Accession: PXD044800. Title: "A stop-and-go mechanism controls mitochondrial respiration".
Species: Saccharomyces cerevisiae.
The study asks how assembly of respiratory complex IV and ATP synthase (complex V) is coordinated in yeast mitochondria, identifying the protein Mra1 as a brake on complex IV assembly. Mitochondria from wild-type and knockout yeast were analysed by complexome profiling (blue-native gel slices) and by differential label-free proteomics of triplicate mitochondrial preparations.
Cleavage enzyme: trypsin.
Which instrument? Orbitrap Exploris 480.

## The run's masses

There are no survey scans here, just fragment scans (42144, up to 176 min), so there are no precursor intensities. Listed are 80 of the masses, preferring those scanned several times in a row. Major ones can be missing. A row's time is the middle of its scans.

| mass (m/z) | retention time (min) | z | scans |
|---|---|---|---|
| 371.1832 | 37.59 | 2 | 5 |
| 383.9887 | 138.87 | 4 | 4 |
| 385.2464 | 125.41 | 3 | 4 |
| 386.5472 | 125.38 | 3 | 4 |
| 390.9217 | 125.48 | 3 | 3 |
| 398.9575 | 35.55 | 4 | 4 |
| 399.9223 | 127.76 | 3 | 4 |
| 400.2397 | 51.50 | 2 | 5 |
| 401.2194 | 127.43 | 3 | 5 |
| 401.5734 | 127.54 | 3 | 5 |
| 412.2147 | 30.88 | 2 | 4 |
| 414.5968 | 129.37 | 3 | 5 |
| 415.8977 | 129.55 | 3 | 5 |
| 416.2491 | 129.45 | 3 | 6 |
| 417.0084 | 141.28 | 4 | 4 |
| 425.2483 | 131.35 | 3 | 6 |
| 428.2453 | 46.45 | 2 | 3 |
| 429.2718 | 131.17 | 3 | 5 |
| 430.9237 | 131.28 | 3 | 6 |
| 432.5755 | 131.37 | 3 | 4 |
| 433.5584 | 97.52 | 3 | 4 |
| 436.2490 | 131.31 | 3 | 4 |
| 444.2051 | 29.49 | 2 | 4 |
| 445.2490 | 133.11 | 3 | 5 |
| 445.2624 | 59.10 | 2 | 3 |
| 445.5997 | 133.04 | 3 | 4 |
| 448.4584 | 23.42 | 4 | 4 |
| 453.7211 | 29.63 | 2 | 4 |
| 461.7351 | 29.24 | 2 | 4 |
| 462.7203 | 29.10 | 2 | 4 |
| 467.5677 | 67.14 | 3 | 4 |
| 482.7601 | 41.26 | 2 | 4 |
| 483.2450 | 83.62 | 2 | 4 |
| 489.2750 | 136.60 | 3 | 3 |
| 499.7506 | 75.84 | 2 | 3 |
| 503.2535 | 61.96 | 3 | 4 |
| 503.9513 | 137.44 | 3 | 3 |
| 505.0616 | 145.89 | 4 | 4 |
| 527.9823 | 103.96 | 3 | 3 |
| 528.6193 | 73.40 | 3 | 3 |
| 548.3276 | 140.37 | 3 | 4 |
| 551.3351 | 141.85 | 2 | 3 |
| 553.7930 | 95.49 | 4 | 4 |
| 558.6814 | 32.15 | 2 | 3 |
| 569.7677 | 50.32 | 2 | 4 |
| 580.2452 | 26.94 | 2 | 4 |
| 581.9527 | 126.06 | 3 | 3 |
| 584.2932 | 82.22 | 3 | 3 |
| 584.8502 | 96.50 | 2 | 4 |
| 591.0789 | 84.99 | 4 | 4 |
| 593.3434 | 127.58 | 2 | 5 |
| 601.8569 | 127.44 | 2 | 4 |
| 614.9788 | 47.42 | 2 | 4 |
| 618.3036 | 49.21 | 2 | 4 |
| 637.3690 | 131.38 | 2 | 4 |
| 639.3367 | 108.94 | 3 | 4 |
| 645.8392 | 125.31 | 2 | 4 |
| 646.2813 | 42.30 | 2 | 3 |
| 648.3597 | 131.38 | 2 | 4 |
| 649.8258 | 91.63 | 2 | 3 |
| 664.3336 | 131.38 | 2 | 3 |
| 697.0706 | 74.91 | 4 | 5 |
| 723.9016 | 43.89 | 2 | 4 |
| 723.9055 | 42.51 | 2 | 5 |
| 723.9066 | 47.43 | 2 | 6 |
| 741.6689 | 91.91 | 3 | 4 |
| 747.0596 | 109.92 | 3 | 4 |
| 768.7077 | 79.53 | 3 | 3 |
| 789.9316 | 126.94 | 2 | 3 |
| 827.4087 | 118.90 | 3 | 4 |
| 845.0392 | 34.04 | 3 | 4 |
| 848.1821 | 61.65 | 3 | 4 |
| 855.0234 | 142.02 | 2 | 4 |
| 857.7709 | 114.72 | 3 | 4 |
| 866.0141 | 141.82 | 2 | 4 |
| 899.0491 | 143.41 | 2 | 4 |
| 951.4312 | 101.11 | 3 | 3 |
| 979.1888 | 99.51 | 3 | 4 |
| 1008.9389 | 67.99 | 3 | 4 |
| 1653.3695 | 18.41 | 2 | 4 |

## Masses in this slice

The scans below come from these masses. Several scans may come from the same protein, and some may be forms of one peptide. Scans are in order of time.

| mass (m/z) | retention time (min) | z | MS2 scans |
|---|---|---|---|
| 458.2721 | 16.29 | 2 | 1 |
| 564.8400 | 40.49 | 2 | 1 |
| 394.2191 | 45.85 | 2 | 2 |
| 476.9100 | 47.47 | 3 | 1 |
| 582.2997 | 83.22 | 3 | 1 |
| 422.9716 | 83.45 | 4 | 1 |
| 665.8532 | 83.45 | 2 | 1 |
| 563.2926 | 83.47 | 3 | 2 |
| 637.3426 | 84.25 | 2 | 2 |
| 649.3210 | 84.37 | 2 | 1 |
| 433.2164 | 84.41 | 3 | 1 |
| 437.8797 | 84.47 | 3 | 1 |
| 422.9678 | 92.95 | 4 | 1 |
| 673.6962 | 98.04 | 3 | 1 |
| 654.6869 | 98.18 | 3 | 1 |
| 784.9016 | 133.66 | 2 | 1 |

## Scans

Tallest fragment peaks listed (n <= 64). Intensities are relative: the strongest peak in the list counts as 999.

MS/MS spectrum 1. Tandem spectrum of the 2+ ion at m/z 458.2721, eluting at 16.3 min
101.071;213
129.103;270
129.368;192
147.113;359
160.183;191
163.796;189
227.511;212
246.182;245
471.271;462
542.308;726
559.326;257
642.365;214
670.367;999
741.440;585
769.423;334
Ions assigned: 147.113 is y1, 246.182 is y2, 471.271 is b5, 542.308 is b6, 670.367 is b7, 769.423 is b8, 129.103 is y1-H2O, 642.365 is y7-H2O, 741.440 is a8, 101.071 is immonium Q
Putative peptide: RVGSAAQVK
Posterior probability: 0.99
Source protein: ATP synthase subunit alpha, mitochondrial (ATP1, P07251)

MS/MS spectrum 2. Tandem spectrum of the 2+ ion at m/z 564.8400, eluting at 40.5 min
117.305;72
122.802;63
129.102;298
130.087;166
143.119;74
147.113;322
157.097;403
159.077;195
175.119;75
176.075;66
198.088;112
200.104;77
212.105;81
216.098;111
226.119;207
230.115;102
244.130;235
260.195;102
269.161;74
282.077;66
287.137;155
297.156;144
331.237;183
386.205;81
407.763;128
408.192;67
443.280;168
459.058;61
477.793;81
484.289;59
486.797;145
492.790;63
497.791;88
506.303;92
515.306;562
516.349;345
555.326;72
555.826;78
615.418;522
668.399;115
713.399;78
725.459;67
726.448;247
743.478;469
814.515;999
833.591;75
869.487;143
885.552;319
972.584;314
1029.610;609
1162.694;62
Ions assigned: 147.113 is y1, 260.195 is y2, 331.237 is y3, 516.349 is y4, 615.418 is y5, 743.478 is y6, 814.515 is y7, 407.763 is y7++, 885.552 is y8, 443.280 is y8++, 972.584 is y9, 486.797 is y9++, 1029.610 is y10, 515.306 is y10++, 157.097 is b2, 244.130 is b3, 386.205 is b5, 869.487 is b9, 130.087 is y1-NH3, 726.448 is y6-NH3, 477.793 is y9-H2O++, 506.303 is y10-H2O++, 226.119 is b3-H2O, 297.156 is b4-H2O, 129.102 is a2, 159.077 is int. SA, 198.088 is int. GSA-H2O, 200.104 is int. AQ, 212.105 is int. SAA-H2O, 216.098 is int. GSA, 230.115 is int. SAA, 287.137 is int. GSAA, 484.289 is int. AQVK[+57.0215]
Putative peptide: VGSAAQVK[+57.0215]ALK
Posterior probability: 0.90
Source protein: ATP synthase subunit alpha, mitochondrial (ATP1, P07251)

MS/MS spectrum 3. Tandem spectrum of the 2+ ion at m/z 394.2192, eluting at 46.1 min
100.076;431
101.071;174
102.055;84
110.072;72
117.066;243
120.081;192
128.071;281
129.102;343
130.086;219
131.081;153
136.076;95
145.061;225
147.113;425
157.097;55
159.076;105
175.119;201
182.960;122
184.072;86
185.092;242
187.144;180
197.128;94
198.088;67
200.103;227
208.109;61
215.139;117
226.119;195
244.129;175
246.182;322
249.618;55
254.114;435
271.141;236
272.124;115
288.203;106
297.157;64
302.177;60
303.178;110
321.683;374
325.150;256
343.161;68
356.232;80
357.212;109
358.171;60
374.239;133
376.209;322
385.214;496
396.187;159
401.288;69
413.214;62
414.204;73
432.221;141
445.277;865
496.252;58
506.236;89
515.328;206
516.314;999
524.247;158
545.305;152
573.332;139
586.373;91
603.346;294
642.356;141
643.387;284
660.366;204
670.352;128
Relative to scan 1, the neutral mass is about 128.11 Da lighter. Recurring here: scan 1's y1 and y2. Moved by the same mass: that scan's b5 to 343.161 (b4 here).
Ions assigned: 147.113 is y1, 246.182 is y2, 374.239 is y3, 445.277 is y4, 516.314 is y5, 603.346 is y6, 302.177 is y6++, 660.366 is y7, 128.071 is b1, 185.092 is b2, 272.124 is b3, 343.161 is b4, 129.102 is y1-H2O, 130.086 is y1-NH3, 356.232 is y3-H2O, 357.212 is y3-NH3, 642.356 is y7-H2O, 321.683 is y7-H2O++, 254.114 is b3-H2O, 325.150 is b4-H2O, 396.187 is b5-H2O, 524.247 is b6-H2O, 100.076 is a1, 157.097 is a2, 244.129 is a3, 385.214 is p-H2O++, 117.066 is int. GS-CO, 131.081 is int. SA-CO, 145.061 is int. GS, 159.076 is int. SA, 200.103 is int. AQ, 271.141 is int. AAQ, 358.171 is int. SAAQ, 101.071 is immonium Q
Putative peptide: [+27.9949]-VGSAAQVK
Posterior probability: 0.90
Source protein: ATP synthase subunit alpha, mitochondrial (ATP1, P07251)

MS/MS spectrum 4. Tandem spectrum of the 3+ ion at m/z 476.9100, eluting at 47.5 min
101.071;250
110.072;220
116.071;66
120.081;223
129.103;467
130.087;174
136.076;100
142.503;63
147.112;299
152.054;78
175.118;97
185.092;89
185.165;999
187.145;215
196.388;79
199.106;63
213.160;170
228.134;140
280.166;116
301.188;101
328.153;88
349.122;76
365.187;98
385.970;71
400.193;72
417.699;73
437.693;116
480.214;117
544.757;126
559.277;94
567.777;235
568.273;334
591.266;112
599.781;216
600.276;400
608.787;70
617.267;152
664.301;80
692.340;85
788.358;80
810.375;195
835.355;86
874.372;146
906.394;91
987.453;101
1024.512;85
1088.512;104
Ions assigned: 147.112 is y1, 365.187 is y3, 480.214 is y4, 617.267 is y5, 874.372 is y7, 437.693 is y7++, 987.453 is y8, 1088.512 is y9, 544.757 is y9++, 608.787 is y10++, 213.160 is b2, 129.103 is y1-H2O, 130.087 is y1-NH3, 301.188 is y3-CH4SO, 810.375 is y7-CH4SO, 1024.512 is y9-CH4SO, 599.781 is y10-H2O++, 600.276 is y10-NH3++, 559.277 is b10-H2O++, 185.165 is a2, 228.134 is int. VQ, 101.071 is immonium Q, 110.072 is immonium H
Putative peptide: LVQTLEQHDAM[+15.9949]K
Posterior probability: 0.99
Source protein: ATP synthase subunit alpha, mitochondrial (ATP1, P07251)

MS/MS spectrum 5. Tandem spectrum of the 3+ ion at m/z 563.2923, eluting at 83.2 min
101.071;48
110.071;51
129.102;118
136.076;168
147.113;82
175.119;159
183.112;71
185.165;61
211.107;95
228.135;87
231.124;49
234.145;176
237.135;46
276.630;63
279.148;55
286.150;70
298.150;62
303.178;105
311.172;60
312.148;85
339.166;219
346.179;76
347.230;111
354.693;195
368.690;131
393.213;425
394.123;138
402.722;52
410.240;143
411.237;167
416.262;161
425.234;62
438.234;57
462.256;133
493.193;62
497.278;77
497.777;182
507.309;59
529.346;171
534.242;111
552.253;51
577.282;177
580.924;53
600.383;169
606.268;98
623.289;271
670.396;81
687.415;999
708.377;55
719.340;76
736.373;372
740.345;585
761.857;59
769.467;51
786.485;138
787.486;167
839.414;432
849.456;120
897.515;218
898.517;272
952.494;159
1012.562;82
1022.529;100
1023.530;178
Ions assigned: 147.113 is y1, 234.145 is y2, 347.230 is y3, 462.256 is y4, 577.282 is y5, 740.345 is y6, 839.414 is y7, 952.494 is y8, 552.253 is b5, 276.630 is b5++, 623.289 is b6, 312.148 is b6++, 736.373 is b7, 368.690 is b7++, 849.456 is b8, 425.234 is b8++, 129.102 is y1-H2O, 534.242 is b5-H2O, 606.268 is b6-NH3, 719.340 is b7-NH3, 708.377 is a7, 394.123 is int. YDD, 493.193 is int. VYDD, 110.071 is immonium H, 136.076 is immonium Y
Putative peptide: DNGKHALIVYDDLSK
Posterior probability: 0.99
Source protein: ATP synthase subunit alpha, mitochondrial (ATP1, P07251)

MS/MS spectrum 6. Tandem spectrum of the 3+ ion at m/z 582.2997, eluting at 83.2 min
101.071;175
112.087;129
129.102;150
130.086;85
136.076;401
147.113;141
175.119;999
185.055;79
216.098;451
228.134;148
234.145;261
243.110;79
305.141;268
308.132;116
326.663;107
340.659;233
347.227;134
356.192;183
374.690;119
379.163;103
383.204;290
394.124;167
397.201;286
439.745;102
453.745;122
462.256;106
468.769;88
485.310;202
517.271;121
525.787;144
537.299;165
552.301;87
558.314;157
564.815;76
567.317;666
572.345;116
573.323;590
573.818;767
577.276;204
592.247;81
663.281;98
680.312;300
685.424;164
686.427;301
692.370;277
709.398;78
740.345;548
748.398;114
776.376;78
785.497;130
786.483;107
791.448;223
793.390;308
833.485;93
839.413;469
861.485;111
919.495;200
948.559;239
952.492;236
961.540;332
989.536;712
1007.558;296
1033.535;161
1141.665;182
Ions assigned: 147.113 is y1, 234.145 is y2, 347.227 is y3, 462.256 is y4, 577.276 is y5, 740.345 is y6, 839.413 is y7, 952.492 is y8, 305.141 is b5++, 680.312 is b6, 340.659 is b6++, 793.390 is b7, 397.201 is b7++, 453.745 is b8++, 129.102 is y1-H2O, 130.086 is y1-NH3, 592.247 is b5-NH3, 663.281 is b6-NH3, 776.376 is b7-NH3, 394.124 is int. YDD, 136.076 is immonium Y
Putative peptide: DNGK[+57.0215]HALIVYDDLSK
Posterior probability: 0.50
Lower-ranked matches: DNGKH[+57.0215]ALIVYDDLSK, 0.20
Source protein: ATP synthase subunit alpha, mitochondrial (ATP1, P07251), if the peptide is right

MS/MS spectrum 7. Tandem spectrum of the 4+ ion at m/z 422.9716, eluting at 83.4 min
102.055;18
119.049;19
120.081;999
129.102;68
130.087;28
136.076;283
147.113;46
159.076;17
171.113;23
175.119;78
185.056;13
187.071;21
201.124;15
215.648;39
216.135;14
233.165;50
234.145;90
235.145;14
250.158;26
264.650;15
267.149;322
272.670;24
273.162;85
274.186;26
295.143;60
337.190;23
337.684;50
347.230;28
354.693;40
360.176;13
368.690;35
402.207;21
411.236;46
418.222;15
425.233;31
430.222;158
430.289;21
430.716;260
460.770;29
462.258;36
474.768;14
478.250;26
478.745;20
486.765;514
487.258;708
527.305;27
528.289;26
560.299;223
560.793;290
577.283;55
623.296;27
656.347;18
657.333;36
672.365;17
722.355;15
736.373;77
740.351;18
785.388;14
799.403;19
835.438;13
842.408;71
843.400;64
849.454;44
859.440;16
Ions assigned: 147.113 is y1, 234.145 is y2, 347.230 is y3, 462.258 is y4, 577.283 is y5, 740.351 is y6, 623.296 is b6, 736.373 is b7, 368.690 is b7++, 849.454 is b8, 425.233 is b8++, 474.768 is b9++, 129.102 is y1-H2O, 130.087 is y1-NH3, 216.135 is y2-H2O, 560.299 is y10-NH3++, 360.176 is b7-NH3++, 418.222 is p-H2O++++, 136.076 is immonium Y
Putative peptide: DNGKHALIVYDDLSK selected as M+1
Posterior probability: 0.99
Source protein: ATP synthase subunit alpha, mitochondrial (ATP1, P07251)

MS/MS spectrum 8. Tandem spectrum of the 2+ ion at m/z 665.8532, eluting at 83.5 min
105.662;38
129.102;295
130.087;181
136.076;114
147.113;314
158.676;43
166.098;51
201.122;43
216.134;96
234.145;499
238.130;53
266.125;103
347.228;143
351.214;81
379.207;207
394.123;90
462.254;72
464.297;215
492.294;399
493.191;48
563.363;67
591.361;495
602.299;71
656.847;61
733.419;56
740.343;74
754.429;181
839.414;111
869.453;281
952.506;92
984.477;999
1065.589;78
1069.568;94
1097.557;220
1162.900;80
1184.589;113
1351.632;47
Ions assigned: 147.113 is y1, 234.145 is y2, 347.228 is y3, 462.254 is y4, 740.343 is y6, 839.414 is y7, 952.506 is y8, 1065.589 is y9, 266.125 is b2, 379.207 is b3, 492.294 is b4, 591.361 is b5, 754.429 is b6, 869.453 is b7, 984.477 is b8, 1097.557 is b9, 1184.589 is b10, 129.102 is y1-H2O, 130.087 is y1-NH3, 216.134 is y2-H2O, 238.130 is a2, 351.214 is a3, 464.297 is a4, 563.363 is a5, 1069.568 is a9, 656.847 is p-H2O++, 201.122 is int. LS, 394.123 is int. YDD, 493.191 is int. VYDD, 136.076 is immonium Y
Putative peptide: [+57.0215]-HALIVYDDLSK
Posterior probability: 0.50
Lower-ranked matches: H[+57.0215]ALIVYDDLSK, 0.25
Source protein: ATP synthase subunit alpha, mitochondrial (ATP1, P07251), if the peptide is right

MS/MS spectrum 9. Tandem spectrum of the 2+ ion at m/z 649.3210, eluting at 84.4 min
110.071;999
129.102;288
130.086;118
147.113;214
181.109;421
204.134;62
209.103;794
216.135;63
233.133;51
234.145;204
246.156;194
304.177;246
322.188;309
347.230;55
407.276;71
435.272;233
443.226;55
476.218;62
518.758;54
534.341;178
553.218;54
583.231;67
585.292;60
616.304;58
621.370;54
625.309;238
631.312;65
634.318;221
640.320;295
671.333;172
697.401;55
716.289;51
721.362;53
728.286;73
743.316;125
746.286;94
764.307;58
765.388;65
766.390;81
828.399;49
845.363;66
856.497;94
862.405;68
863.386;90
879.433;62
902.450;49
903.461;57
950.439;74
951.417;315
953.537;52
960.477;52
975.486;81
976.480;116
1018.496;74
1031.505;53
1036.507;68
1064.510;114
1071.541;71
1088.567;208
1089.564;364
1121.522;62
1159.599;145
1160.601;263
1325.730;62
Relative to scan 5, this peptide measures about 390.23 Da lighter. The peaks in common include scan 5's y1, y2 and y3.
Ions assigned: 147.113 is y1, 234.145 is y2, 347.230 is y3, 764.307 is y6, 209.103 is b2, 322.188 is b3, 435.272 is b4, 534.341 is b5, 697.401 is b6, 951.417 is b8, 476.218 is b8++, 1064.510 is b9, 129.102 is y1-H2O, 130.086 is y1-NH3, 216.135 is y2-H2O, 583.231 is y5-H2O, 746.286 is y6-H2O, 845.363 is y7-H2O, 1071.541 is y9-H2O, 304.177 is b3-H2O, 181.109 is a2, 407.276 is a4, 1036.507 is a9, 640.320 is p-H2O++, 110.071 is immonium H
Putative peptide: HALIVYDDLSK, carrying an aluminium ion in place of three protons (+23.958 Da) at an undetermined site
Posterior probability: 0.90
Source protein: ATP synthase subunit alpha, mitochondrial (ATP1, P07251)

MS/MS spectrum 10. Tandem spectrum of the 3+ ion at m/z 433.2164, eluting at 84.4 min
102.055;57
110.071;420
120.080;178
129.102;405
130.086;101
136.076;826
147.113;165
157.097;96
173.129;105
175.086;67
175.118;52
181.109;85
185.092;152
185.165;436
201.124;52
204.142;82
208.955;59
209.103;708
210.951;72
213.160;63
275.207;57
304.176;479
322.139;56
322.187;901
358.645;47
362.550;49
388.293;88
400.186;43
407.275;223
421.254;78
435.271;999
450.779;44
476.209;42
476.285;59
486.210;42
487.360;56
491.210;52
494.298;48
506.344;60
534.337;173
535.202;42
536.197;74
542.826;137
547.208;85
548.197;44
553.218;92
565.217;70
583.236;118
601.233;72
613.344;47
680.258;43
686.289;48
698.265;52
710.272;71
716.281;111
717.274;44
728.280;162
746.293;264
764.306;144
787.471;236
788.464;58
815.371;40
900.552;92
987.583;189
Same neutral mass as scan 9, in a different charge state and at about the same time. A modification may sit on another residue here, which would move the fragments between the two sites. The peaks in common include scan 9's b2, b3, b4, b5, b8++, y1 and y6.
Ions assigned: 147.113 is y1, 486.210 is y4, 601.233 is y5, 764.306 is y6, 209.103 is b2, 322.187 is b3, 435.271 is b4, 534.337 is b5, 476.209 is b8++, 129.102 is y1-H2O, 130.086 is y1-NH3, 583.236 is y5-H2O, 746.293 is y6-H2O, 304.176 is b3-H2O, 181.109 is a2, 407.275 is a4, 506.344 is a5, 173.129 is int. LS-CO, 185.165 is int. IV-CO, 201.124 is int. LS, 213.160 is int. IV, 110.071 is immonium H, 136.076 is immonium Y
Putative peptide: HALIVYDDLSK with an aluminium ion in place of three protons (+23.958 Da) (unlocalised)
Posterior probability: 0.90
Source protein: ATP synthase subunit alpha, mitochondrial (ATP1, P07251)

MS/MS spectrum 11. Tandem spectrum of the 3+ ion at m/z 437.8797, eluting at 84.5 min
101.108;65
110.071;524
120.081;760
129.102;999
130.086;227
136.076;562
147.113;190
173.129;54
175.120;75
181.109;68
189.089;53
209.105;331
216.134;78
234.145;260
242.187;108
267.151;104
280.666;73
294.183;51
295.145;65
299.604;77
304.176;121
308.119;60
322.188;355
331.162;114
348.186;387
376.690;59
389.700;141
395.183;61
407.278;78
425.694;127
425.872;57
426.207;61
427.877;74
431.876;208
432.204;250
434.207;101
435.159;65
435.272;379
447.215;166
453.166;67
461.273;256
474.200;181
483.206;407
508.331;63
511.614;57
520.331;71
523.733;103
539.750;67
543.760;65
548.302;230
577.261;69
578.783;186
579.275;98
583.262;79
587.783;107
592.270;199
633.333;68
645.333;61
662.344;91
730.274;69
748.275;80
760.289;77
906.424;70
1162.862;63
Against scan 9, this peptide measures about 13.99 Da heavier. The peaks in common include that scan's b2, b3, b4, y1 and y2. Moved by the same mass, divided by the ion's charge: that scan's b8++ to 483.206.
Ions assigned: 147.113 is y1, 234.145 is y2, 308.119 is y5++, 587.783 is y10++, 209.105 is b2, 322.188 is b3, 435.272 is b4, 425.694 is b7++, 483.206 is b8++, 539.750 is b9++, 583.262 is b10++, 129.102 is y1-H2O, 130.086 is y1-NH3, 216.134 is y2-H2O, 299.604 is y5-NH3++, 760.289 is y6-H2O, 543.760 is y9-NH3++, 578.783 is y10-H2O++, 579.275 is y10-NH3++, 304.176 is b3-H2O, 474.200 is b8-H2O++, 181.109 is a2, 407.278 is a4, 431.876 is p-H2O+++, 432.204 is p-NH3+++, 101.108 is immonium K, 110.071 is immonium H, 136.076 is immonium Y
Putative peptide: HALIVYDDLSK with a calcium ion in place of two protons (+37.947 Da); the site is not settled
Posterior probability: 0.90
Source protein: ATP synthase subunit alpha, mitochondrial (ATP1, P07251)

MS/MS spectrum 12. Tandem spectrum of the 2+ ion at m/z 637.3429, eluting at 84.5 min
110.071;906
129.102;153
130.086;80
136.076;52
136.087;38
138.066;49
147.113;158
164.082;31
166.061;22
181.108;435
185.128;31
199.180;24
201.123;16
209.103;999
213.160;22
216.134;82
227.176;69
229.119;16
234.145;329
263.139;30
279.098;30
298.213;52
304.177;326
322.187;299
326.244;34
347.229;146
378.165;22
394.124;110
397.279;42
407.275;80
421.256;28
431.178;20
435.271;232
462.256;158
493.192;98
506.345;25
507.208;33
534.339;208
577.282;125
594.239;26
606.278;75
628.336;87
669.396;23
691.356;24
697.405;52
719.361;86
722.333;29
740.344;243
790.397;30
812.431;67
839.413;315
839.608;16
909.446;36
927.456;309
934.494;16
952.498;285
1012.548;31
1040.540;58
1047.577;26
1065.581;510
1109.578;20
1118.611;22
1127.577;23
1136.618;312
Compared with scan 10, the neutral mass is about 23.96 Da lighter. The peaks in common include that scan's b2, b3, b4, b5 and y1. Shifted by that mass: that scan's y4 to 462.256, y5 to 577.282, y6 to 740.344.
Ions assigned: 147.113 is y1, 234.145 is y2, 347.229 is y3, 462.256 is y4, 577.282 is y5, 740.344 is y6, 839.413 is y7, 952.498 is y8, 1065.581 is y9, 1136.618 is y10, 209.103 is b2, 322.187 is b3, 435.271 is b4, 534.339 is b5, 697.405 is b6, 812.431 is b7, 927.456 is b8, 1040.540 is b9, 1127.577 is b10, 129.102 is y1-H2O, 130.086 is y1-NH3, 216.134 is y2-H2O, 722.333 is y6-H2O, 934.494 is y8-H2O, 1047.577 is y9-H2O, 1118.611 is y10-H2O, 304.177 is b3-H2O, 909.446 is b8-H2O, 181.108 is a2, 407.275 is a4, 506.345 is a5, 1012.548 is a9, 628.336 is p-H2O++, 185.128 is int. AL, 199.180 is int. LI-CO, 201.123 is int. LS, 213.160 is int. IV, 227.176 is int. LI, 229.119 is int. DL, 263.139 is int. VY, 279.098 is int. YD, 298.213 is int. ALI, 326.244 is int. LIV, 378.165 is int. VYD, 394.124 is int. YDD, 397.279 is int. ALIV, 431.178 is int. DDLS, 493.192 is int. VYDD, 507.208 is int. YDDL, 110.071 is immonium H, 136.076 is immonium Y
Putative peptide: HALIVYDDLSK
Posterior probability: 0.99
Source protein: ATP synthase subunit alpha, mitochondrial (ATP1, P07251)

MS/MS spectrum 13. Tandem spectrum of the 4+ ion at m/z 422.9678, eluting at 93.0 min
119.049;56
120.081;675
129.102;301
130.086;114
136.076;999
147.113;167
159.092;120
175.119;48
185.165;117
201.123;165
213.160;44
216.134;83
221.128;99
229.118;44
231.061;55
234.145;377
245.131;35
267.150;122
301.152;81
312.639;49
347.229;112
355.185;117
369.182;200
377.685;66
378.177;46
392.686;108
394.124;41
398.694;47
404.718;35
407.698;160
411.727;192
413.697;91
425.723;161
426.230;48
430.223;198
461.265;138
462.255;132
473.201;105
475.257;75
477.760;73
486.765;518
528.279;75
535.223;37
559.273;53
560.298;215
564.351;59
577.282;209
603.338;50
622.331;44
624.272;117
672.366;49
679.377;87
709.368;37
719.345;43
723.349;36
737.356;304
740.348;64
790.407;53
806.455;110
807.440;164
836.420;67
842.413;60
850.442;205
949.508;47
Compared with scan 5, this peptide measures about 0.99 Da heavier. Recurring here: that scan's y1, y2, y3, y4, y5 and y6. Moved by the same mass, divided by the ion's charge: that scan's b6 to 624.272, b6++ to 312.639, b7 to 737.356, b7++ to 369.182, b8 to 850.442.
Ions assigned: 147.113 is y1, 234.145 is y2, 347.229 is y3, 462.255 is y4, 577.282 is y5, 740.348 is y6, 231.061 is b2, 624.272 is b6, 312.639 is b6++, 737.356 is b7, 369.182 is b7++, 850.442 is b8, 425.723 is b8++, 949.508 is b9, 475.257 is b9++, 129.102 is y1-H2O, 130.086 is y1-NH3, 216.134 is y2-H2O, 559.273 is y5-H2O, 560.298 is y10-NH3++, 535.223 is b5-H2O, 719.345 is b7-H2O, 185.165 is int. IV-CO, 201.123 is int. LS, 213.160 is int. IV, 229.118 is int. DL, 301.152 is int. N[+0.9840]GK, 394.124 is int. YDD, 136.076 is immonium Y
Putative peptide: DN[+0.9840]GKHALIVYDDLSK
Posterior probability: 0.95
Source protein: ATP synthase subunit alpha, mitochondrial (ATP1, P07251)

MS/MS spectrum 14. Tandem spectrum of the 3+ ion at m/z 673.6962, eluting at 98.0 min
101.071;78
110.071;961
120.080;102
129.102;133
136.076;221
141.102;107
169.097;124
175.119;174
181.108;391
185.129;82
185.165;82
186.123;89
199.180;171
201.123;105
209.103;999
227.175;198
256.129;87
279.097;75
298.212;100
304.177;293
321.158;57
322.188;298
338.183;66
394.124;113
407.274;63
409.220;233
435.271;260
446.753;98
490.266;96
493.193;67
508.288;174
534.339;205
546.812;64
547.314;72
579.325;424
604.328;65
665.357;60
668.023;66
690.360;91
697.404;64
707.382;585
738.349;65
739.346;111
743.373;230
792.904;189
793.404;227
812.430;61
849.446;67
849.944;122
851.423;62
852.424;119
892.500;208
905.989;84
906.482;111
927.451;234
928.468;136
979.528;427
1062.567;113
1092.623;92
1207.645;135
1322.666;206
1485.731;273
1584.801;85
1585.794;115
Against scan 12, the neutral mass is about 745.40 Da heavier. Shared peaks include that scan's b2, b3, b4, b5, b6, b7 and b8. Moved by the same mass: scan 12's y1 to 892.500 (y7 here), y2 to 979.528 (y8 here), y3 to 1092.623 (y9 here), y4 to 1207.645 (y10 here), y5 to 1322.666 (y11 here).
Ions assigned: 175.119 is y1, 338.183 is y2, 409.220 is y3, 508.288 is y4, 579.325 is y5, 707.382 is y6, 892.500 is y7, 446.753 is y7++, 979.528 is y8, 490.266 is y8++, 1092.623 is y9, 546.812 is y9++, 1207.645 is y10, 604.328 is y10++, 1322.666 is y11, 1485.731 is y12, 743.373 is y12++, 1584.801 is y13, 792.904 is y13++, 849.446 is y14++, 905.989 is y15++, 209.103 is b2, 322.188 is b3, 435.271 is b4, 534.339 is b5, 697.404 is b6, 812.430 is b7, 927.451 is b8, 321.158 is y2-NH3, 690.360 is y6-NH3, 304.177 is b3-H2O, 181.108 is a2, 407.274 is a4, 668.023 is p-NH3+++, 185.129 is int. AL, 199.180 is int. LI-CO, 201.123 is int. LS, 227.175 is int. LI, 279.097 is int. YD, 298.212 is int. ALI, 394.124 is int. YDD, 493.193 is int. VYDD, 101.071 is immonium Q, 110.071 is immonium H, 136.076 is immonium Y, 547.314 is y9++ isotope, 793.404 is y13++ isotope, 849.944 is y14++ isotope, 1585.794 is y13 isotope
Putative peptide: HALIVYDDLSK[+57.0215]QAVAYR
Posterior probability: 0.90
Source protein: ATP synthase subunit alpha, mitochondrial (ATP1, P07251)

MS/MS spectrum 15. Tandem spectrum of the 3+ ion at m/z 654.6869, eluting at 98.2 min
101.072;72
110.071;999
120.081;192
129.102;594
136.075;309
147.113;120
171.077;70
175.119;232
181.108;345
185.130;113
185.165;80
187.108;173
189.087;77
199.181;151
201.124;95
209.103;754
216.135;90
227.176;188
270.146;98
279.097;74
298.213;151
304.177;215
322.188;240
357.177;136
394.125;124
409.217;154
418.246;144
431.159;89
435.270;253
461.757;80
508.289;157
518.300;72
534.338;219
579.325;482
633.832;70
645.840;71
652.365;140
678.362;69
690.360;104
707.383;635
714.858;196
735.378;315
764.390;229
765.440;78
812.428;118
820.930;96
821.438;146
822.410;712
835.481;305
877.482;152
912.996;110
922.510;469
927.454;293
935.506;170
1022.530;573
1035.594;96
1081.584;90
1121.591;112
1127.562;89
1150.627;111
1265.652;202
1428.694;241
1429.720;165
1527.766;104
Compared with scan 14, this peptide measures about 57.03 Da lighter. The peaks in common include scan 14's b5, b7, b8, y1, y3, y4, y5 and y6. Shifted by that mass, divided by the ion's charge: scan 14's y7 to 835.481, y7++ to 418.246, y8 to 922.510, y8++ to 461.757, y9 to 1035.594.
Ions assigned: 175.119 is y1, 409.217 is y3, 508.289 is y4, 579.325 is y5, 707.383 is y6, 835.481 is y7, 418.246 is y7++, 922.510 is y8, 461.757 is y8++, 1035.594 is y9, 518.300 is y9++, 1150.627 is y10, 1265.652 is y11, 1428.694 is y12, 714.858 is y12++, 1527.766 is y13, 764.390 is y13++, 820.930 is y14++, 877.482 is y15++, 912.996 is y16++, 209.103 is b2, 322.188 is b3, 435.270 is b4, 534.338 is b5, 812.428 is b7, 927.454 is b8, 1127.562 is b10, 690.360 is y6-NH3, 304.177 is b3-H2O, 1022.530 is b9-H2O, 181.108 is a2, 185.130 is int. AL, 199.181 is int. LI-CO, 201.124 is int. LS, 216.135 is int. SK, 227.176 is int. LI, 279.097 is int. YD, 298.213 is int. ALI, 394.125 is int. YDD, 101.072 is immonium Q, 110.071 is immonium H, 136.075 is immonium Y, 821.438 is y14++ isotope
Putative peptide: HALIVYDDLSKQAVAYR
Posterior probability: 0.99
Source protein: ATP synthase subunit alpha, mitochondrial (ATP1, P07251)

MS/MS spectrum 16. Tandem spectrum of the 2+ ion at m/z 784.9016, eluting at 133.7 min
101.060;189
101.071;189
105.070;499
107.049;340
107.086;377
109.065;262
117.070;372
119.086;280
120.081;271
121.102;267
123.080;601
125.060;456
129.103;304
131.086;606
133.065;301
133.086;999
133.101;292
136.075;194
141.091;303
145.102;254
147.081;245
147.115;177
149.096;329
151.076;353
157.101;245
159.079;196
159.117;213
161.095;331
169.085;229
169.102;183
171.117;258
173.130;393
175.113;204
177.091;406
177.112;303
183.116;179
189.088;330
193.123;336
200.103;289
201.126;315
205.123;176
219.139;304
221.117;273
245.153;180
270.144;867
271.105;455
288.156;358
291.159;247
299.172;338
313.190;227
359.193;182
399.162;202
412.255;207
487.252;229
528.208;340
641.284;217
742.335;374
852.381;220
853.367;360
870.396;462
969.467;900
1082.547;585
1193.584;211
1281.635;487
Ions assigned: 271.105 is y2, 399.162 is y3, 528.208 is y4, 641.284 is y5, 742.335 is y6, 870.396 is y7, 969.467 is y8, 1082.547 is y9, 1281.635 is y11, 189.088 is b2, 288.156 is b3, 359.193 is b4, 487.252 is b5, 852.381 is y7-H2O, 853.367 is y7-NH3, 1193.584 is y10-NH3, 270.144 is b3-H2O, 161.095 is a2, 299.172 is int. VAQ, 313.190 is int. AQL, 412.255 is int. VAQL, 101.071 is immonium Q
Putative peptide: STVAQLVQTLEQHD
Posterior probability: 0.99
Source protein: ATP synthase subunit alpha, mitochondrial (ATP1, P07251)

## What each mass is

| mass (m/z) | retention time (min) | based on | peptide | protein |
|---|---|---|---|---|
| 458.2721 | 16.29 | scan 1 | RVGSAAQVK | ATP1 |
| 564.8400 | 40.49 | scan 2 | VGSAAQVK[+57.0215]ALK | ATP1 |
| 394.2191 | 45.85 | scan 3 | [+27.9949]-VGSAAQVK | ATP1 |
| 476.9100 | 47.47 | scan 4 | LVQTLEQHDAM[+15.9949]K | ATP1 |
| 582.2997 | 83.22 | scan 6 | DNGK[+57.0215]HALIVYDDLSK (only a guess) | ATP1, if the peptide is right |
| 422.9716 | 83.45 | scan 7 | DNGKHALIVYDDLSK selected as M+1 | ATP1 |
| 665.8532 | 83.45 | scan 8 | [+57.0215]-HALIVYDDLSK (only a guess) | ATP1, if the peptide is right |
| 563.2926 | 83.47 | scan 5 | DNGKHALIVYDDLSK | ATP1 |
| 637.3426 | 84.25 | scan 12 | HALIVYDDLSK | ATP1 |
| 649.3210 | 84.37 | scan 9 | HALIVYDDLSK with an aluminium ion in place of three protons (+23.958 Da); the site is not settled | ATP1 |
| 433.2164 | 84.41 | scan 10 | HALIVYDDLSK with an aluminium ion in place of three protons (+23.958 Da) (unlocalised) | ATP1 |
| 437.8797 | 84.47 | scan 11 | HALIVYDDLSK and a calcium ion in place of two protons (+37.947 Da), position not fixed by the fragments | ATP1 |
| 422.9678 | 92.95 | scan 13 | DN[+0.9840]GKHALIVYDDLSK | ATP1 |
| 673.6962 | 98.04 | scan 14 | HALIVYDDLSK[+57.0215]QAVAYR | ATP1 |
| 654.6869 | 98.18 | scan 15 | HALIVYDDLSKQAVAYR | ATP1 |
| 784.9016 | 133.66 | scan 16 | STVAQLVQTLEQHD | ATP1 |

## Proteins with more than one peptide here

- Scans 1, 2, 3, 4, 5, 7, 9, 10, 11, 12, 13, 14, 15 and 16: 8 peptides of ATP synthase subunit alpha, mitochondrial (ATP1, P07251). These scans cover residues 248-264, 296-316 and 410-421 of its 545 residues. Scans 6 and 8 may belong here too.